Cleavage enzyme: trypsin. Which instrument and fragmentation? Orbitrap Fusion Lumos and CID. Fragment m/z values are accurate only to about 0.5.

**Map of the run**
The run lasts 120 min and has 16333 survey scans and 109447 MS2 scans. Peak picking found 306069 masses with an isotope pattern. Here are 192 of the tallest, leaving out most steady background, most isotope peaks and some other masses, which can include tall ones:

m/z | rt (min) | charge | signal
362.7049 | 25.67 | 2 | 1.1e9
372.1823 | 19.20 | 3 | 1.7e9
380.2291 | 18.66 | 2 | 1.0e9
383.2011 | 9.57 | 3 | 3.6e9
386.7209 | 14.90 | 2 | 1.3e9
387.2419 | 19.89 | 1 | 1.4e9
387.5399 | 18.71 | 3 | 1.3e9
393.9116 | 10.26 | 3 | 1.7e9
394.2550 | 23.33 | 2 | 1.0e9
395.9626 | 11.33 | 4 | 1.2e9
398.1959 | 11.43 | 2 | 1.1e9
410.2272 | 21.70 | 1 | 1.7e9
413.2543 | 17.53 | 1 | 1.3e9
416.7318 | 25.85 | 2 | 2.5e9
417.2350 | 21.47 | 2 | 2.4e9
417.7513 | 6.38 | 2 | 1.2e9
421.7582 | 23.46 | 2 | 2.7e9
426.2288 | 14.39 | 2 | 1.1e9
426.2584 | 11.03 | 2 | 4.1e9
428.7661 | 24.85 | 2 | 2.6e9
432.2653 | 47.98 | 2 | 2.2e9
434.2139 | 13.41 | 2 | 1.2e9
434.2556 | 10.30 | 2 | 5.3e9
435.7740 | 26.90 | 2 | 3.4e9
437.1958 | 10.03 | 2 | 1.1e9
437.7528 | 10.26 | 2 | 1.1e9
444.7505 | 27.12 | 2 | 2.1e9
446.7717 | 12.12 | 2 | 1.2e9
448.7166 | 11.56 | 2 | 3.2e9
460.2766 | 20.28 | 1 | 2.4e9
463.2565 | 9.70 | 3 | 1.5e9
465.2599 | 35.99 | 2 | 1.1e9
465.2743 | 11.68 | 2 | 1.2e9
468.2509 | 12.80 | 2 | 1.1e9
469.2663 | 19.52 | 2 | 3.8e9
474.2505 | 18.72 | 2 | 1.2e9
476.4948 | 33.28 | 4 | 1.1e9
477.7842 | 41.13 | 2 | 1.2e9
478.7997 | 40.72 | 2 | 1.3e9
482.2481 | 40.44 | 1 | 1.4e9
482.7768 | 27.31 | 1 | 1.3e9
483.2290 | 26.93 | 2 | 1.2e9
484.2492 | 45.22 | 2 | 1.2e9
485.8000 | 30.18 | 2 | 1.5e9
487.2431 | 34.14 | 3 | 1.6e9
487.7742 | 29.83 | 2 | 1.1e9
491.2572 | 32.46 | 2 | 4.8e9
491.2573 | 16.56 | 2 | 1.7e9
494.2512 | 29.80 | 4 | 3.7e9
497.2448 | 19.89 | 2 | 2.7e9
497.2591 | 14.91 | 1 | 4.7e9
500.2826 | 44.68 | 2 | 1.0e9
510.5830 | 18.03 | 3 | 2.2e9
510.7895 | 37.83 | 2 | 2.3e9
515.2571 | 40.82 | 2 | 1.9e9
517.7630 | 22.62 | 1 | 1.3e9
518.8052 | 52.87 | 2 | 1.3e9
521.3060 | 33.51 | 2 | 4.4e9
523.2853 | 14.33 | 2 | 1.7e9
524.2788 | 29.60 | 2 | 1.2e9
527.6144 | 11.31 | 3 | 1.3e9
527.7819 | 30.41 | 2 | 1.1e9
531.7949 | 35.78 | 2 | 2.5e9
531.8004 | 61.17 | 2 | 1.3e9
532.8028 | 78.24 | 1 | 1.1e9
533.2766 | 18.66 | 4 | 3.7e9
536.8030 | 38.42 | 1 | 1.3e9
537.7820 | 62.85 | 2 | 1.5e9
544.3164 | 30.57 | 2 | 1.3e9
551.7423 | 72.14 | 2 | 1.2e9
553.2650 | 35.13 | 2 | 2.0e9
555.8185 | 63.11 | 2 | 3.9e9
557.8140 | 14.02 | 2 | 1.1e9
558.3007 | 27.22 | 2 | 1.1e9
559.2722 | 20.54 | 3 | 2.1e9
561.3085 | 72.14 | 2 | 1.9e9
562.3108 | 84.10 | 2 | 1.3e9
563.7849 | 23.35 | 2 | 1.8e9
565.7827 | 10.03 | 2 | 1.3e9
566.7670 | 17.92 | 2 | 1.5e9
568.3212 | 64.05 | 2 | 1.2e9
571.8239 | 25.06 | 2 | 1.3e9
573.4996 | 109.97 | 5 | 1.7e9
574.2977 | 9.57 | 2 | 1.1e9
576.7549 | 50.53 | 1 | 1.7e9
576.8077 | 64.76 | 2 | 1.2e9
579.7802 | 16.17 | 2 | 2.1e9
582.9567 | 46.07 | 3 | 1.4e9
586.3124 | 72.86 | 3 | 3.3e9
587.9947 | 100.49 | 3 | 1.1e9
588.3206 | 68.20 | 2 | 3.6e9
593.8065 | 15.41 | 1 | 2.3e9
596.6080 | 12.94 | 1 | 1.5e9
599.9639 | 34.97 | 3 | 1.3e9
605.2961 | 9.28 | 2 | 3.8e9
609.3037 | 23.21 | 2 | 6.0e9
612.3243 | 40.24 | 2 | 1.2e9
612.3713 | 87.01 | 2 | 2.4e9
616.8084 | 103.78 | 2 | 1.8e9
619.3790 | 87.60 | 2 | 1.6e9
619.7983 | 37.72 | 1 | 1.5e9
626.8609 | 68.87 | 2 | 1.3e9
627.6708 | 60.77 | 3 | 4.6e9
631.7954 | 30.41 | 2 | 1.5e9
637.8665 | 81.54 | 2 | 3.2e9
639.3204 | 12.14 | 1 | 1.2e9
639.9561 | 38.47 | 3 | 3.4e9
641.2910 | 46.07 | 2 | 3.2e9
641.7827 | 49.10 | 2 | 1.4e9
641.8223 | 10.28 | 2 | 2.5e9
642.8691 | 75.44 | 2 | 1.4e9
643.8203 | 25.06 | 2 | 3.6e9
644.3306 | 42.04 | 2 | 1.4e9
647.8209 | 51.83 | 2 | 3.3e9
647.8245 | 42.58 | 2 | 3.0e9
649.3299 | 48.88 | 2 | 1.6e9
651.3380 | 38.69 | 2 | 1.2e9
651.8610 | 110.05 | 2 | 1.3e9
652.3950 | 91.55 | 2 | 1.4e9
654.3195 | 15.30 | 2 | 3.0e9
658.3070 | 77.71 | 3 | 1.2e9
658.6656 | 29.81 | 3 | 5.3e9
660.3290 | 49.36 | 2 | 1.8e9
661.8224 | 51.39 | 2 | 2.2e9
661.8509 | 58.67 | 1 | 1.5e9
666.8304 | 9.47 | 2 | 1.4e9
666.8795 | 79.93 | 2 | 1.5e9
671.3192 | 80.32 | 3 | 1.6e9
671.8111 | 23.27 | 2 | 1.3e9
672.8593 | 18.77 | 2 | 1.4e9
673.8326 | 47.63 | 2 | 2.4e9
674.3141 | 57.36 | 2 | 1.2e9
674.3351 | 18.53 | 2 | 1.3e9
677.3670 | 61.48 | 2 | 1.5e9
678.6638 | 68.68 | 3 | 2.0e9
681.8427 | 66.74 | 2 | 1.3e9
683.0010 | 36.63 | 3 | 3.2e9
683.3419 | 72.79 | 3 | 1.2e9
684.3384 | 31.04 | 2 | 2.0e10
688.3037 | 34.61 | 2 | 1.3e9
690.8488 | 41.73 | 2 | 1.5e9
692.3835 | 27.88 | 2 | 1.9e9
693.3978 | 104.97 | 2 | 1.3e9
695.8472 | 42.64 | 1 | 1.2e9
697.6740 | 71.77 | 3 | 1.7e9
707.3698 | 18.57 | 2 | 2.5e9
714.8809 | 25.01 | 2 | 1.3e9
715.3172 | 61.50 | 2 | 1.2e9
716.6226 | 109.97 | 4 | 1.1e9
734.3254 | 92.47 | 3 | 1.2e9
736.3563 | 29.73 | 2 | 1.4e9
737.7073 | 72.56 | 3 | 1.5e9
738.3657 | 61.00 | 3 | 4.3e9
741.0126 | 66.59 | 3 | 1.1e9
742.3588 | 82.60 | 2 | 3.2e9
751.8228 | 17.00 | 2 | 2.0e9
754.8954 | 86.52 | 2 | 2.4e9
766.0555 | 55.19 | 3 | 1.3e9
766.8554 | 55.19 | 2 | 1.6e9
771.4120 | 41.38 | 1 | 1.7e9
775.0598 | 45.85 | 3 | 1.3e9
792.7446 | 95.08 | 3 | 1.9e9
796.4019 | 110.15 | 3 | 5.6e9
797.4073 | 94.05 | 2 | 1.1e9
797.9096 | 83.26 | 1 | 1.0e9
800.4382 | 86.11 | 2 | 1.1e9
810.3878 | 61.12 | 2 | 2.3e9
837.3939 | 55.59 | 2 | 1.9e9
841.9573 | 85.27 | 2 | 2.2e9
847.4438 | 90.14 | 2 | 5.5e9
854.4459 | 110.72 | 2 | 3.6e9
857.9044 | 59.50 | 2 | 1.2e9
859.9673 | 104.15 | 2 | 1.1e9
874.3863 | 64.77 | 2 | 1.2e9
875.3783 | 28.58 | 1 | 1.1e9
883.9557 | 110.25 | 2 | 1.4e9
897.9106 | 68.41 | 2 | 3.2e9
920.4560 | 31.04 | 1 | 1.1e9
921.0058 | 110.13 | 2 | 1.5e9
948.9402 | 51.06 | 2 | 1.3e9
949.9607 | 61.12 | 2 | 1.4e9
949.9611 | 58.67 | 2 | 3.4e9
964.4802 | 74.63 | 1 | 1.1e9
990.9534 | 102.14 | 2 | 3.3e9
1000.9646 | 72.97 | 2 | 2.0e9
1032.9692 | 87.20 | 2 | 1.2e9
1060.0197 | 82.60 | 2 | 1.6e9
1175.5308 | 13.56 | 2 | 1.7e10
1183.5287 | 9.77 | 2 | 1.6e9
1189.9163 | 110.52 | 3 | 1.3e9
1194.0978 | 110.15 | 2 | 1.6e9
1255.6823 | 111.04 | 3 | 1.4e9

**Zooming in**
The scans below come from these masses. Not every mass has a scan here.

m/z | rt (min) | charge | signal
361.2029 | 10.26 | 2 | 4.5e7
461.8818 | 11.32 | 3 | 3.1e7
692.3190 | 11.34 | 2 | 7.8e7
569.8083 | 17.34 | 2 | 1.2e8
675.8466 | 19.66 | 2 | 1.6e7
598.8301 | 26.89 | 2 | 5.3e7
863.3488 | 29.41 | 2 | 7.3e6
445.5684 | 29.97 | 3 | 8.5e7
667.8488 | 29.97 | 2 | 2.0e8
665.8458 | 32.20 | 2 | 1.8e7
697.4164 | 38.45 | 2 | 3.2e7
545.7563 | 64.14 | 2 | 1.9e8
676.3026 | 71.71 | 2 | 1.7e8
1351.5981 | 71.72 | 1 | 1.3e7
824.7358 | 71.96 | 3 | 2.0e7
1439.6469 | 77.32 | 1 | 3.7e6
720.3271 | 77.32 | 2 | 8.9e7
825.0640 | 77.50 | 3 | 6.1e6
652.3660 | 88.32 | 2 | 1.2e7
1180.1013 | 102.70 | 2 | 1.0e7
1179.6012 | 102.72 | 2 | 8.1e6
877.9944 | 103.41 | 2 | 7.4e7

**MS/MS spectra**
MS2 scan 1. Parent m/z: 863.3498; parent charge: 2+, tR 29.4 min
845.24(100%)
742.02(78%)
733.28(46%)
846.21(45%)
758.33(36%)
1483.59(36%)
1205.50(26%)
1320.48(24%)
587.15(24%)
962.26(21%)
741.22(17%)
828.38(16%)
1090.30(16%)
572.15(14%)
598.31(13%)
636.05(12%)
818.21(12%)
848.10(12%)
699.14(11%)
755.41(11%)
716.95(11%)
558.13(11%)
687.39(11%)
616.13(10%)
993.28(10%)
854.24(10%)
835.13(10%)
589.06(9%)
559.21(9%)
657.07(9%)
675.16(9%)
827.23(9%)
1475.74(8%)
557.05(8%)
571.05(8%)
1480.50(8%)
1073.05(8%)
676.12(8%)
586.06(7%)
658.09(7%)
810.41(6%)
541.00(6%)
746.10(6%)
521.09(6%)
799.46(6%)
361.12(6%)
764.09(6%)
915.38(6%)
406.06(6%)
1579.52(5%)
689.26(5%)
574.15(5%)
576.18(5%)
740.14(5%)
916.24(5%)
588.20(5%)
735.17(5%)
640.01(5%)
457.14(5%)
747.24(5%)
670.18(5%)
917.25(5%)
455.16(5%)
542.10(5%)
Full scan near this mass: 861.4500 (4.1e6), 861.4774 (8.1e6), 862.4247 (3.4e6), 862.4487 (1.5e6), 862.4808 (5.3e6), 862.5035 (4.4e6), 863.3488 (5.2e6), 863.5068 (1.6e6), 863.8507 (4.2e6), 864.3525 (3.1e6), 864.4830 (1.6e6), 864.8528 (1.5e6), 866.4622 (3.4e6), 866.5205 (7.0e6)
Putative peptide: IEYDDQNDGSC(nem)DVK, 0.99
Fragment assignments:
y3: 361.12
y4: 589.06
y6: 733.28
y7: 848.10
y8: 962.26
y9: 1090.30
y10: 1205.50
y11: 1320.48
y12: 1483.59
y12^2+: 742.02
b3: 406.06
b4: 521.09
b5: 636.05
b6: 764.09
b8: 993.28
b12: 1480.50
b13: 1579.52
y4-H2O: 571.05
y4-NH3: 572.15
b6-H2O: 746.10
precursor-H2O^2+: 854.24

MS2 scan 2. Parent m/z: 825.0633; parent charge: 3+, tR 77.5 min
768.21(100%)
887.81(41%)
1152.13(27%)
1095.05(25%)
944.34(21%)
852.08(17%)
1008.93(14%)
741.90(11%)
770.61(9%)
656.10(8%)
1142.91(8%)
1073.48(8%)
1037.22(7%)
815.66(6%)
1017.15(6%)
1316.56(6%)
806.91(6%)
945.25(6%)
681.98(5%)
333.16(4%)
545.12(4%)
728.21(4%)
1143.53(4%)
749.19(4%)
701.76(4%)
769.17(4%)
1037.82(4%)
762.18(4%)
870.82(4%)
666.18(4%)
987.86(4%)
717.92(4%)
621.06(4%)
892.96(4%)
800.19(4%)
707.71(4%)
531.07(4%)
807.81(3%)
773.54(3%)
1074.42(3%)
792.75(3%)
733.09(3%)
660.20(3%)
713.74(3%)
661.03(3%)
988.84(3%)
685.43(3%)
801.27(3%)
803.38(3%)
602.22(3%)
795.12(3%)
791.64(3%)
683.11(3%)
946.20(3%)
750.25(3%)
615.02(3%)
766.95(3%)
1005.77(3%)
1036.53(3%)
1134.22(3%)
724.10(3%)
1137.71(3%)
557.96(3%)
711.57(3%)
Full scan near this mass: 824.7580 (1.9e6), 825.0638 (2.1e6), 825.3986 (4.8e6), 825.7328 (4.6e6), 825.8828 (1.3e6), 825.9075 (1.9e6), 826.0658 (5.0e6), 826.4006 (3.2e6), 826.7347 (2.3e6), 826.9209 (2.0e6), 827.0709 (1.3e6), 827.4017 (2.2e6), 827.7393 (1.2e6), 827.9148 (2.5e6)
Putative peptide: AVNN(deam)GEIAYNDIHLSQMAQEVR, 0.95
Fragment assignments:
y5: 602.22
y11^2+: 656.10
y14^2+: 852.08
y15^2+: 887.81
y16^2+: 944.34
y17^2+: 1008.93
y19^2+: 1095.05
y20^2+: 1152.13
y20^3+: 768.21
b15^2+: 806.91
b8 or y13^2+: 770.61

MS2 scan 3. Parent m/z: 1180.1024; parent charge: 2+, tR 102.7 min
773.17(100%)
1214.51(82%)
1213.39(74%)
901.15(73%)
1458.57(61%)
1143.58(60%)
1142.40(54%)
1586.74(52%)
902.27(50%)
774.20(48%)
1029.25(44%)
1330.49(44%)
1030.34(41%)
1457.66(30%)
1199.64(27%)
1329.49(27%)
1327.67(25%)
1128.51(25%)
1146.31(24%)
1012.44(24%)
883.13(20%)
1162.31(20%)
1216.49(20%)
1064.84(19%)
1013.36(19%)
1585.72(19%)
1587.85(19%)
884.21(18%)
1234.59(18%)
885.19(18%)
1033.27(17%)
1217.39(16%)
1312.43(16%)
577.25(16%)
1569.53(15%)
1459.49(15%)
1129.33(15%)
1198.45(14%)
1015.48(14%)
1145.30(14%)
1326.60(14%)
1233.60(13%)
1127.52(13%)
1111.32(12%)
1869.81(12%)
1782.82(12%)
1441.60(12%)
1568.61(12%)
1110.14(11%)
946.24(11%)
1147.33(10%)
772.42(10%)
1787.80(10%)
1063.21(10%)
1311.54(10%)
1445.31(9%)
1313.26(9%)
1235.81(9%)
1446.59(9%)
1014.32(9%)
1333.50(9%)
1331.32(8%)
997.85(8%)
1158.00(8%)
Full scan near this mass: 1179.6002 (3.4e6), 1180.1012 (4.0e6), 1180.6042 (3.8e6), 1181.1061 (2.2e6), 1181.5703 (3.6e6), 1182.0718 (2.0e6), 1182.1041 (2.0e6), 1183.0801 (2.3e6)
Putative peptide: SLENQSLEMIALQQ(deam)PVSSDLR, 0.90
Fragment assignments:
y5: 577.25
y7: 773.17
y10: 1143.58
y11: 1214.51
y12: 1327.67
y13: 1458.57
y16: 1787.80
b7: 772.42
b8: 901.15
b10: 1145.30
b11: 1216.49
b12: 1329.49
b13: 1457.66
b14: 1586.74
b16: 1782.82
b17: 1869.81
y9-H2O: 1012.44
y13-NH3: 1441.60
b8-H2O: 883.13
b11-H2O: 1198.45
b12-H2O: 1311.54
b12-NH3: 1312.43
b14-H2O: 1568.61
y18^2+ or b9-NH3: 1015.48
b10-H2O or y20-H2O^2+: 1127.52
b14-NH3 or y14-H2O: 1569.53
y7 M+1: 774.20
y9-H2O M+1: 1013.36
b11 M+1: 1217.39
b12-NH3 M+1: 1313.26
y13 M+1: 1459.49

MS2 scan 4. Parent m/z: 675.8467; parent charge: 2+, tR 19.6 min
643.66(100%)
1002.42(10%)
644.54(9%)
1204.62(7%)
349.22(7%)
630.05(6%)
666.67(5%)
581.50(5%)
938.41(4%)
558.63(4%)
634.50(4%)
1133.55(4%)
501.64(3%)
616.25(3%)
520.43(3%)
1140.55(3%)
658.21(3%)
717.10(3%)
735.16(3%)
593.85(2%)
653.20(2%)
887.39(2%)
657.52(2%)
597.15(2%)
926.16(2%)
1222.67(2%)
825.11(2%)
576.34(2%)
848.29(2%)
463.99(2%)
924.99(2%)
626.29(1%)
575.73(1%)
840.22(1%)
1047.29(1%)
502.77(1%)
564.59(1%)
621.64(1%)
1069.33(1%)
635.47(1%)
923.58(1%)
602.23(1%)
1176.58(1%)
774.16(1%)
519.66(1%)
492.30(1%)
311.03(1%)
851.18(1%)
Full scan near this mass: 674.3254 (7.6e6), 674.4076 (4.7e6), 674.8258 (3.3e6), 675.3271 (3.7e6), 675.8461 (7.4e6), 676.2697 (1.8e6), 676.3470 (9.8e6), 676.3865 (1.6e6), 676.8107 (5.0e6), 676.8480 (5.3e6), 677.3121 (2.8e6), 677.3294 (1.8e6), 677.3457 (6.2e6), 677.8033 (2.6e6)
Putative peptide: M(ox)RAQITGLDMAK, 0.99
Fragment assignments:
y3: 349.22
y7: 735.16
b8: 887.39
b9: 1002.42
b10: 1133.55
b11: 1204.62

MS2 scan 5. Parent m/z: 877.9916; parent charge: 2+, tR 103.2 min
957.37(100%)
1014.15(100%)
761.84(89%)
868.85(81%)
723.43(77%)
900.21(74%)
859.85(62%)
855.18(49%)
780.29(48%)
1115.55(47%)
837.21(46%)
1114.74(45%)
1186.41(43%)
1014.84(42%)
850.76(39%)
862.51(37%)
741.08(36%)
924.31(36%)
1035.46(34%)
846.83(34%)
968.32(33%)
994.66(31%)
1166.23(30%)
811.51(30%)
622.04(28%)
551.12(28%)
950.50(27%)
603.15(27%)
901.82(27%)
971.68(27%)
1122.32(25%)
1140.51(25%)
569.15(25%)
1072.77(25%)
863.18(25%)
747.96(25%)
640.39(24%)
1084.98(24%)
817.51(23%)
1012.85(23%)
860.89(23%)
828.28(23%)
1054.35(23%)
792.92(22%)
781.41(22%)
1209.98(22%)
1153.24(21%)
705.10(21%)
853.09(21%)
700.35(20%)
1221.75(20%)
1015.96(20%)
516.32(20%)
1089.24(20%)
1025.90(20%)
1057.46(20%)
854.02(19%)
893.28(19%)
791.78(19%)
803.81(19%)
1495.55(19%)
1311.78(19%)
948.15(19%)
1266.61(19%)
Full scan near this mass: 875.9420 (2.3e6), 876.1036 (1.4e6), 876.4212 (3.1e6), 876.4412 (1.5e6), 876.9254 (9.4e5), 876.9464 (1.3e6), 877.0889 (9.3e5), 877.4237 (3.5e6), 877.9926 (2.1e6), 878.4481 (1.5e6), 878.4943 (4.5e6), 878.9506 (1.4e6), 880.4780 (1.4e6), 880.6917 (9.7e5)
Putative peptide: GLATILATGGPGMVNAALK, 0.98
Fragment assignments:
y5: 516.32
y9: 900.21
y10: 957.37
y11: 1014.15
y12: 1115.55
y13: 1186.41
y17^2+: 792.92
b6: 569.15
b7: 640.39
b8: 741.08
b10: 855.18
b13: 1140.51
b17: 1495.55
b6-H2O: 551.12
b7-H2O: 622.04
b9-H2O: 780.29
b10-H2O: 837.21
b13-H2O: 1122.32
precursor-H2O^2+: 868.85
b9-H2O M+1: 781.41

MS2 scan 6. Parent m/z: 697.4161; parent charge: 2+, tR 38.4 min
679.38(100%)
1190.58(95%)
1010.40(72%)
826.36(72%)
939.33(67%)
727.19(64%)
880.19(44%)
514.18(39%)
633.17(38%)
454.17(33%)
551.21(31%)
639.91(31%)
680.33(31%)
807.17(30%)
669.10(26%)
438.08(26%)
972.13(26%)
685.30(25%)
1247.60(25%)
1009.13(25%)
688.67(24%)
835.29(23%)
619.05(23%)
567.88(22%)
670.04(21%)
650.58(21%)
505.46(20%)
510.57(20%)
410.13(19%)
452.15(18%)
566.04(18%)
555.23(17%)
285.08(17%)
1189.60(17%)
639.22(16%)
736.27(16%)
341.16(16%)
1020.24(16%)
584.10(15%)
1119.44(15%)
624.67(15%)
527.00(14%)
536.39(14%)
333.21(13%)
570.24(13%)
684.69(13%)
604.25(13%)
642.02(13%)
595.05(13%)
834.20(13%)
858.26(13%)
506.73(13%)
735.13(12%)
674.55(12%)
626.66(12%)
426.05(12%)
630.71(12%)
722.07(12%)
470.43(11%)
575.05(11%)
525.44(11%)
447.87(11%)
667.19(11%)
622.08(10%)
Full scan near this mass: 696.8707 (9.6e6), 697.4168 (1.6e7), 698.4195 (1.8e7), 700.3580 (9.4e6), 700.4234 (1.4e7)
Putative peptide: GNLVAIVGRPNVGK, 0.99
Fragment assignments:
y5: 514.18
y7: 727.19
y8: 826.36
y9: 939.33
y10: 1010.40
y11^2+: 555.23
b7: 667.19
b9: 880.19
b12: 1190.58
b13: 1247.60
b5-NH3: 438.08
b6-NH3: 551.21
b3 or y3-H2O: 285.08

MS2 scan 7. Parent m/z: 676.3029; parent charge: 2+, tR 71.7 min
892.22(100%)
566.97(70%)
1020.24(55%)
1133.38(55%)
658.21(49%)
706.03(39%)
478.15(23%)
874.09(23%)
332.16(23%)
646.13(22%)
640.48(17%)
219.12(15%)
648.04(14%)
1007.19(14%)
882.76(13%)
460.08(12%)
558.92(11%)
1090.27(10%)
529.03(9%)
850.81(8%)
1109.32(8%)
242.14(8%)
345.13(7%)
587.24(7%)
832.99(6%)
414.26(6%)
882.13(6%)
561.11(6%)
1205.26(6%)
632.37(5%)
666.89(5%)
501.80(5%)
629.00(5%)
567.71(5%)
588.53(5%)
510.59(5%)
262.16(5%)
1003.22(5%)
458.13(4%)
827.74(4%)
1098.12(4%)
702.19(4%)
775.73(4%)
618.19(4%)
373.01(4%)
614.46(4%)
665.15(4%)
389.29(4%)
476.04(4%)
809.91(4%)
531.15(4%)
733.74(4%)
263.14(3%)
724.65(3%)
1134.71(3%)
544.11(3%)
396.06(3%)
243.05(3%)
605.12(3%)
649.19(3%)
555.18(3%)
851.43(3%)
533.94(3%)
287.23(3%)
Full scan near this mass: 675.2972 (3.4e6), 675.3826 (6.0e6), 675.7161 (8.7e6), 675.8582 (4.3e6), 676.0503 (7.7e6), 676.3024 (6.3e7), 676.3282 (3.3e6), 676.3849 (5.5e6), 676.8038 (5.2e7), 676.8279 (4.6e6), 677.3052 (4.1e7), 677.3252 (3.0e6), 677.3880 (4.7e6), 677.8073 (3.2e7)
Putative peptide: AFLQWC(nem)SEDK, 0.99
Fragment assignments:
y4: 478.15
y5: 706.03
y6: 892.22
y7: 1020.24
y7^2+: 510.59
y8: 1133.38
y8^2+: 566.97
y9^2+: 640.48
b2: 219.12
b3: 332.16
b4: 460.08
b5: 646.13
b8: 1090.27
b9: 1205.26
y3-H2O: 373.01
y7-NH3: 1003.22
a5: 618.19
b6 or y6-H2O: 874.09

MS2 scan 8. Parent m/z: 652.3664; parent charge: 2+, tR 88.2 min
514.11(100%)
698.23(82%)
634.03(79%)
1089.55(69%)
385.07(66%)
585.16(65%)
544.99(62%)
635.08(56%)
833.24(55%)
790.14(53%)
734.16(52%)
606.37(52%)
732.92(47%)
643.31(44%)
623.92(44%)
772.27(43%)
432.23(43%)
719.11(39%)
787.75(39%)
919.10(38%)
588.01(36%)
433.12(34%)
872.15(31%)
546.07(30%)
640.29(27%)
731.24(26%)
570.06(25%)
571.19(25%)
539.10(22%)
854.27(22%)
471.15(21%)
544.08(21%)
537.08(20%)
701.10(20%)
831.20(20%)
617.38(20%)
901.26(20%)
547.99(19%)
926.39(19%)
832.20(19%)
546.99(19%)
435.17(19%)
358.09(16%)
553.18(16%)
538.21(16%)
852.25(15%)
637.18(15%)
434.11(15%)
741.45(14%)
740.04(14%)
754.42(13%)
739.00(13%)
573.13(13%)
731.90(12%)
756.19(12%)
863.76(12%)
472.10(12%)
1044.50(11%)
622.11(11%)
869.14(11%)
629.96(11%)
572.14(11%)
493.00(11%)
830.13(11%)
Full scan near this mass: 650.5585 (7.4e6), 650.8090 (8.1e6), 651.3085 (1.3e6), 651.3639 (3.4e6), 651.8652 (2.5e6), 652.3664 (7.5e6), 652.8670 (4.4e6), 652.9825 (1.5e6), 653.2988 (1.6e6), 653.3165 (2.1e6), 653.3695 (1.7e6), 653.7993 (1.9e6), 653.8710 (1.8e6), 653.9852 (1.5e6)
Putative peptide: TIYDIIAEPIR, 0.95
Fragment assignments:
y3: 385.07
y4: 514.11
y5: 585.16
y6: 698.23
y8: 926.39
y9: 1089.55
b4: 493.00
b6: 719.11
b7: 790.14
b7-H2O: 772.27
b8-H2O: 901.26
precursor-H2O^2+: 643.31

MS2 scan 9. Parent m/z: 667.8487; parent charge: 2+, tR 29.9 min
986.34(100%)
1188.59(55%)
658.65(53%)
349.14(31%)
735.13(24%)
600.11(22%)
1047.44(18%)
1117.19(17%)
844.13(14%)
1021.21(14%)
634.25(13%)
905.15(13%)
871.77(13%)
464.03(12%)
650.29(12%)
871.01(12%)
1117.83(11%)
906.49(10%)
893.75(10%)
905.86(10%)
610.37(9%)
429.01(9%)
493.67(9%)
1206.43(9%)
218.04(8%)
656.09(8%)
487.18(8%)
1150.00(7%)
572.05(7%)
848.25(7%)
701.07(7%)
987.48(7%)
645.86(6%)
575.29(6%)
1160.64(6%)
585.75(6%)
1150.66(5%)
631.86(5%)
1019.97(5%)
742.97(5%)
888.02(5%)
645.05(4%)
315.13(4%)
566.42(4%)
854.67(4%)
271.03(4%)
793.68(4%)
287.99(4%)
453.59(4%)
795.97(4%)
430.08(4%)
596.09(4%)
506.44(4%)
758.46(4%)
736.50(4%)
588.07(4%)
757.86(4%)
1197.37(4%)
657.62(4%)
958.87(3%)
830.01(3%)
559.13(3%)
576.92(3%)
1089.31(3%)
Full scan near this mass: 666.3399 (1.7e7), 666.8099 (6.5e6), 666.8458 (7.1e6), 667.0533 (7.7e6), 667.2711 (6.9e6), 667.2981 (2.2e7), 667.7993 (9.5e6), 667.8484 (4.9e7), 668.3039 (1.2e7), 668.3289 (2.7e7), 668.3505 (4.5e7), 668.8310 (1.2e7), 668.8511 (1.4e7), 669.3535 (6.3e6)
Against scan 4, the neutral mass is about 16.00 Da lighter. Recurring here: scan 4's y3 and y7. Moved by the same mass: that scan's b9 to 986.34, b11 to 1188.59.
Putative peptide: MRAQITGLDMAK, 0.99
Fragment assignments:
y2: 218.04
y3: 349.14
y4: 464.03
y6: 634.25
y7: 735.13
y8: 848.25
y10: 1047.44
b2: 287.99
b4: 487.18
b5: 600.11
b6: 701.07
b7: 758.46
b9: 986.34
b9^2+: 493.67
b11: 1188.59
b2-NH3: 271.03
precursor-H2O^2+: 658.65
b9 M+1: 987.48

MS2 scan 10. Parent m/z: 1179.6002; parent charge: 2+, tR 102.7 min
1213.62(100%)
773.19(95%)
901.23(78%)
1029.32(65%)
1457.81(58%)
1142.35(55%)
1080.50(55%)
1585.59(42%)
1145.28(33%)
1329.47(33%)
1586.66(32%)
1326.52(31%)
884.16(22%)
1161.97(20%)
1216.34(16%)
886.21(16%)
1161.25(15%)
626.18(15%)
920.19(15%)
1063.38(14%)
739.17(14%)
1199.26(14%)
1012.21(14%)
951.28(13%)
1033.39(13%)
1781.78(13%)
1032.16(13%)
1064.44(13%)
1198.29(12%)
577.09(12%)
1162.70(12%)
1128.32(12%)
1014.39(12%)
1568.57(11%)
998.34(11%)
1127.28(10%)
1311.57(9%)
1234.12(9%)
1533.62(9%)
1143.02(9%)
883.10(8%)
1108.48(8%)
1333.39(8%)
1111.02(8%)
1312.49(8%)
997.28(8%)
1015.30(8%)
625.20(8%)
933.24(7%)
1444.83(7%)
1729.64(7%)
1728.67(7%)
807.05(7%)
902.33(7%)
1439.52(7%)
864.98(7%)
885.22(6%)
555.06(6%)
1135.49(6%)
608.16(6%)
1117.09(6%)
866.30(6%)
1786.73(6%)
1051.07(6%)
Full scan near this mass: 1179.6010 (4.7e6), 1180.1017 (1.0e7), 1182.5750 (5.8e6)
Relative to scan 3, the neutral mass is about 1.00 Da lighter. Shared peaks include that scan's b10, b11, b12, y5 and y7.
Putative peptide: SLENQSLEMIALQQPVSSDLR, 0.99
Fragment assignments:
y5: 577.09
y7: 773.19
y9: 1029.32
y10: 1142.35
y11: 1213.62
y12: 1326.52
y13: 1457.81
y14: 1586.66
y16: 1786.73
b9: 1032.16
b10: 1145.28
b11: 1216.34
b12: 1329.47
b14: 1585.59
b16: 1781.78
b5-NH3: 555.06
b8-NH3: 884.16
b9-H2O: 1014.39
b10-NH3: 1128.32
b11-H2O: 1198.29
b14-NH3: 1568.57
b8 or y8: 901.23
b8-NH3 M+1: 885.22

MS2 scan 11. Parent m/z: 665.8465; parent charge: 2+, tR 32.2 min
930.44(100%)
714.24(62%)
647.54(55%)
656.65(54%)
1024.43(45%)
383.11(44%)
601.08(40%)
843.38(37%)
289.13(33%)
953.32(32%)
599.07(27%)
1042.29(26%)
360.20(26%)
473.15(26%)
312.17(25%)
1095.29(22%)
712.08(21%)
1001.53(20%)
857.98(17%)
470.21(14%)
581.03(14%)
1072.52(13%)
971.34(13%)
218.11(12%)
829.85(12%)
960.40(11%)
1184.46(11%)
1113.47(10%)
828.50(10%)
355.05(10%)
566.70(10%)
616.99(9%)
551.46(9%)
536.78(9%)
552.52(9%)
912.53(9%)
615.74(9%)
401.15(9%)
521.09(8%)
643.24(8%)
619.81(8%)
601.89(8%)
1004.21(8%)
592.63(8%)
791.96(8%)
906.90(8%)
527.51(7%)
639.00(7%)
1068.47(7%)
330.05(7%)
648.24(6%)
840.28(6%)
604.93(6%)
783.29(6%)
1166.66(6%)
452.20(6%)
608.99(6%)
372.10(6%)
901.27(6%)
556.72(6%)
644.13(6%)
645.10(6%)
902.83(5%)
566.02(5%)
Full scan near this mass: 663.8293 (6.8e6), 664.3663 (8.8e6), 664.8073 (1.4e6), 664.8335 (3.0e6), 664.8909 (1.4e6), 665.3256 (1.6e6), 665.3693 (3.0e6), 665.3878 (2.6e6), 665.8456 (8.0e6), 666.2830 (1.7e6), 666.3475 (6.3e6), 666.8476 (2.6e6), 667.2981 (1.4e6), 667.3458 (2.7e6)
Putative peptide: EEAASELQIAAAK, 0.99
Fragment assignments:
y2: 218.11
y3: 289.13
y4: 360.20
y5: 473.15
y6: 601.08
y7: 714.24
y8: 843.38
y9: 930.44
y10: 1001.53
y11: 1072.52
y11^2+: 536.78
b3: 330.05
b4: 401.15
b6: 616.99
b9: 971.34
b10: 1042.29
b11: 1113.47
b12: 1184.46
b3-H2O: 312.17
b4-H2O: 383.11
b5-H2O: 470.21
b6-H2O: 599.07
b7-H2O: 712.08
b8-H2O: 840.28
b9-H2O: 953.32
b10-H2O: 1024.43
b11-H2O: 1095.29
b12-H2O: 1166.66
precursor-H2O^2+: 656.65
y6 M+1: 601.89

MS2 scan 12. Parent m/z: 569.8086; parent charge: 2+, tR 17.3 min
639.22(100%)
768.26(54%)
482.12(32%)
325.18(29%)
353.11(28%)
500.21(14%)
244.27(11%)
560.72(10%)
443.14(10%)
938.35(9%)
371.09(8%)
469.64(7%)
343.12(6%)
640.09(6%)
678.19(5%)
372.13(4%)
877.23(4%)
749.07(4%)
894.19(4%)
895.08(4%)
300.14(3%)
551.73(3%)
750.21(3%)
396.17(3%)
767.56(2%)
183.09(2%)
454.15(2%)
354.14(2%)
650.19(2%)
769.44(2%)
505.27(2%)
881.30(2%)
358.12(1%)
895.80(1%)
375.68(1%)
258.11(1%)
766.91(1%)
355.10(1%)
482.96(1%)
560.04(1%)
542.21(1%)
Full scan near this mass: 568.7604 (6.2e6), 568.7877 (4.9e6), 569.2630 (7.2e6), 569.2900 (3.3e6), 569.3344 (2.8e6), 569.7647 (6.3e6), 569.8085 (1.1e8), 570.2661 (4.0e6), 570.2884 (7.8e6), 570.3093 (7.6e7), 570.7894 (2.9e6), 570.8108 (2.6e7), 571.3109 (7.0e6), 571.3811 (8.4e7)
Putative peptide: EAGIEPVAQPK, 0.99
Fragment assignments:
y2: 244.27
y4: 443.14
y6: 639.22
y7: 768.26
y9: 938.35
y9^2+: 469.64
b4: 371.09
b5: 500.21
b4-H2O: 353.11
b5-H2O: 482.12
b7-H2O: 678.19
b9-H2O: 877.23
a4: 343.12
precursor-H2O^2+: 560.72
b5-H2O M+1: 482.96
y6 M+1: 640.09
y7 M+1: 769.44

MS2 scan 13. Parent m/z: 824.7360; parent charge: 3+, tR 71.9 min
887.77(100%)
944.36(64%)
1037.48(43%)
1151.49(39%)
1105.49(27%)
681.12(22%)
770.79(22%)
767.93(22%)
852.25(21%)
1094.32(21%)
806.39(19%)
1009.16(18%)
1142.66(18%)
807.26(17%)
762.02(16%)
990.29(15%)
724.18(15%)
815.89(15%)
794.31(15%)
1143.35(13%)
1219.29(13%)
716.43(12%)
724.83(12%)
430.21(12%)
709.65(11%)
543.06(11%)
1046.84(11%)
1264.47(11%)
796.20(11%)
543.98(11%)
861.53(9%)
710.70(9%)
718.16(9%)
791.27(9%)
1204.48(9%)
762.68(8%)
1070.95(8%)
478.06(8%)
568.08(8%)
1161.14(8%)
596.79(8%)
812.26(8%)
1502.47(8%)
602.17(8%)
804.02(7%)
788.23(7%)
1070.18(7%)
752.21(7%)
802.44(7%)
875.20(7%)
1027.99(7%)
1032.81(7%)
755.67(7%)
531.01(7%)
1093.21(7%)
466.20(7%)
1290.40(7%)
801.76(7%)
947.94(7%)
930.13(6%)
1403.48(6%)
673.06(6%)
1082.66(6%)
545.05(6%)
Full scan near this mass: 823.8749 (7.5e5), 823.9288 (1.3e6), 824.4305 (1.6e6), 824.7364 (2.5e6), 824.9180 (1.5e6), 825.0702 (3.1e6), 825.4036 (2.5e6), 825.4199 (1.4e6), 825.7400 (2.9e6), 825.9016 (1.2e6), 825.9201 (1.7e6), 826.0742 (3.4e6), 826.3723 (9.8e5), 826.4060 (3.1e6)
Against scan 2, the neutral mass is about 0.98 Da lighter. The peaks in common include that scan's y5, y14^2+, y15^2+, y16^2+ and y17^2+.
Putative peptide: AVNNGEIAYNDIHLSQMAQEVR, 0.99
Fragment assignments:
y5: 602.17
y13^2+: 770.79
y14^2+: 852.25
y15^2+: 887.77
y16^2+: 944.36
y17^2+: 1009.16
y17^3+: 673.06
y18^2+: 1037.48
y20^2+: 1151.49
b15^2+: 806.39
y6-NH3: 716.43
y20-H2O^2+: 1142.66
b8-NH3: 752.21
y7 or b16-H2O^2+: 861.53

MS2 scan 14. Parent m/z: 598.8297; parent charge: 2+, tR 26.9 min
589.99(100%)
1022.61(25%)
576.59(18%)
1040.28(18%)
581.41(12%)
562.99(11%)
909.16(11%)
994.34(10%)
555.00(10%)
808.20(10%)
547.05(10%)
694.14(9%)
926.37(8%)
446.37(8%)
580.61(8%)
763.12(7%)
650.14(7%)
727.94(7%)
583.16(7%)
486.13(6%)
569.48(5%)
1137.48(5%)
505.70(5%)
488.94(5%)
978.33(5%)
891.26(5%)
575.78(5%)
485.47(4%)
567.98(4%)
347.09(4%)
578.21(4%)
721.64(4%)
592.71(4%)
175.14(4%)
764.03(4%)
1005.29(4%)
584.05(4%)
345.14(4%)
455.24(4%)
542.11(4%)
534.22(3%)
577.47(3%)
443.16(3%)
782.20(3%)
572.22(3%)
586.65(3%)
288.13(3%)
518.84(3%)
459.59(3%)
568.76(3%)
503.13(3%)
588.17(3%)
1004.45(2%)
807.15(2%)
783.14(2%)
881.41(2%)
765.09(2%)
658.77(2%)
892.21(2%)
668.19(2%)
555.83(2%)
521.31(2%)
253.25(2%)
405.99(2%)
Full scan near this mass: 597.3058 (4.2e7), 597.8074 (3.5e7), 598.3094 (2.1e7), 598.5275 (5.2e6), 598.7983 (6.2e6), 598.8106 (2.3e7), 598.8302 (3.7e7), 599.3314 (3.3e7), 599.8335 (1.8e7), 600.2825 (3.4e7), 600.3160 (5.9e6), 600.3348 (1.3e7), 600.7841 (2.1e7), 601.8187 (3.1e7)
Putative peptide: RNYIFNTIR, 0.99
Fragment assignments:
y2: 288.13
y4: 503.13
y5: 650.14
y6: 763.12
y7: 926.37
y8: 1040.28
b4: 547.05
b5: 694.14
b6: 808.20
b7: 909.16
y4-NH3: 486.13
b7-H2O: 891.26
b8-H2O: 1004.45
b8-NH3: 1005.29
a3: 405.99
a8: 994.34
precursor-H2O^2+: 589.99
y6 M+1: 764.03

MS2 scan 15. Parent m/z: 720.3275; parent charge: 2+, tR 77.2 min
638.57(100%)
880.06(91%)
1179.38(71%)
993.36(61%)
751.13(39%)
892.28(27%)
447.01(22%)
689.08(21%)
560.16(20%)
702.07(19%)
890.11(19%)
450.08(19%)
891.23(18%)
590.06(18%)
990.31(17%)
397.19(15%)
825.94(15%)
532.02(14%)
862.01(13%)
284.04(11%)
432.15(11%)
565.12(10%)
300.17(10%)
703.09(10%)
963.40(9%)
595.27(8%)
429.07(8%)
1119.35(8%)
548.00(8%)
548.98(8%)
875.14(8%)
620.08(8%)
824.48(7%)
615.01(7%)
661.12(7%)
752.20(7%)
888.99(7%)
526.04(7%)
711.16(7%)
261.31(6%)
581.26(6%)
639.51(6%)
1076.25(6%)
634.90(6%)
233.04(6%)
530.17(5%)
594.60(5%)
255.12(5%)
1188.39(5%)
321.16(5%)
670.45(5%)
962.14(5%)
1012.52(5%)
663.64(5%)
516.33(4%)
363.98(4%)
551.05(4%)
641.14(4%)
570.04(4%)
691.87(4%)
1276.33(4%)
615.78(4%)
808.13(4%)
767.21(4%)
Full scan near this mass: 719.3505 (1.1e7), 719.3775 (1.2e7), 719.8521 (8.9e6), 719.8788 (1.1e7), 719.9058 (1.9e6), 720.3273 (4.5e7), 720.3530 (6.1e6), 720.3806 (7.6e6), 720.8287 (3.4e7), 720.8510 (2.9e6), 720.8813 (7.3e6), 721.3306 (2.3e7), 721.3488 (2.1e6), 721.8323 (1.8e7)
Putative peptide: YPWLEWDESSK, 0.99
Fragment assignments:
y3: 321.16
y4: 450.08
y5: 565.12
y6: 751.13
y7: 880.06
y8: 993.36
y9: 1179.38
y9^2+: 590.06
y10^2+: 638.57
b3: 447.01
b4: 560.16
b5: 689.08
b6: 875.14
b7: 990.31
b8: 1119.35
y5-NH3: 548.00
b3-H2O: 429.07
b9-H2O: 1188.39
a2: 233.04
precursor-H2O^2+: 711.16
y6 M+1: 752.20

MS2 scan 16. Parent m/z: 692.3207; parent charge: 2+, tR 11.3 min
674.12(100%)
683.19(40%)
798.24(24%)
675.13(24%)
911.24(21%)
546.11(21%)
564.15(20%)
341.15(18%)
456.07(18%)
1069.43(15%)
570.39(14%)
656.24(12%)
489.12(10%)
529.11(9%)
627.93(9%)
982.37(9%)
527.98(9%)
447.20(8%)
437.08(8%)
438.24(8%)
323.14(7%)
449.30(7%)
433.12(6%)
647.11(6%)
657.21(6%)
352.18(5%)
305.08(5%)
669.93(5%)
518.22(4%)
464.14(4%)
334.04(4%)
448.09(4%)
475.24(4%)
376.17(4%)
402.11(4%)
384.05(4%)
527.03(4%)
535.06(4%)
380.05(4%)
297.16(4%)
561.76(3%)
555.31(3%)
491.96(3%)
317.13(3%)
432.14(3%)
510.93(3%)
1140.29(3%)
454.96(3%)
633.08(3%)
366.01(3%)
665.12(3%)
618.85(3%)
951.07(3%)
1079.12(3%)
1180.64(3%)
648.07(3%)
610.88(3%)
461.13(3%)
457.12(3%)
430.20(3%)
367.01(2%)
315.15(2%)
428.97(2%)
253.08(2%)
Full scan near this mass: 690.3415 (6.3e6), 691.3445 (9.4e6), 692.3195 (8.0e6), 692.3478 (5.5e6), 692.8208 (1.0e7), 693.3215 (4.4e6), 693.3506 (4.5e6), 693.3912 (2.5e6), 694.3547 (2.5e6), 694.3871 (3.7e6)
Putative peptide: ENASAIC(nem)HGATGK, 0.99
Fragment assignments:
y3: 305.08
y4: 376.17
y5: 433.12
y7: 798.24
y8: 911.24
y9: 982.37
y10: 1069.43
y12^2+: 627.93
b3: 315.15
b4: 402.11
b3-H2O: 297.16
b4-H2O: 384.05
b5-NH3: 456.07
y6 or y11^2+: 570.39
precursor-H2O^2+: 683.19
b5-NH3 M+1: 457.12

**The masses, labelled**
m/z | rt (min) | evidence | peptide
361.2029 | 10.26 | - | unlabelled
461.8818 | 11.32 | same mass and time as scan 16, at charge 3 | ENASAIC(nem)HGATGK
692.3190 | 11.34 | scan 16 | ENASAIC(nem)HGATGK
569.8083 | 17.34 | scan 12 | EAGIEPVAQPK
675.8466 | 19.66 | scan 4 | M(ox)RAQITGLDMAK
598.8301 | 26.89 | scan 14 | RNYIFNTIR
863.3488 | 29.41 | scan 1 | IEYDDQNDGSC(nem)DVK
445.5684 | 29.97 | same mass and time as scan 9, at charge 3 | MRAQITGLDMAK
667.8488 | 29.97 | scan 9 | MRAQITGLDMAK
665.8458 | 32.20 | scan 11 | EEAASELQIAAAK
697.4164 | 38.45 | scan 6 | GNLVAIVGRPNVGK
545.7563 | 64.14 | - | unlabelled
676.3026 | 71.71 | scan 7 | AFLQWC(nem)SEDK
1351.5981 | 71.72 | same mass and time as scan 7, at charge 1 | AFLQWC(nem)SEDK
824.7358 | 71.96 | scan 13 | AVNNGEIAYNDIHLSQMAQEVR
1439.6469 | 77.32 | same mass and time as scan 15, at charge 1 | YPWLEWDESSK
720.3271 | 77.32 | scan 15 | YPWLEWDESSK
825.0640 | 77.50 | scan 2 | AVNN(deam)GEIAYNDIHLSQMAQEVR
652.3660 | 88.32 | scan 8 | TIYDIIAEPIR
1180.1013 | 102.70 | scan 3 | SLENQSLEMIALQQ(deam)PVSSDLR
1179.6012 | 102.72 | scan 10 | SLENQSLEMIALQQPVSSDLR
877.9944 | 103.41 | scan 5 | GLATILATGGPGMVNAALK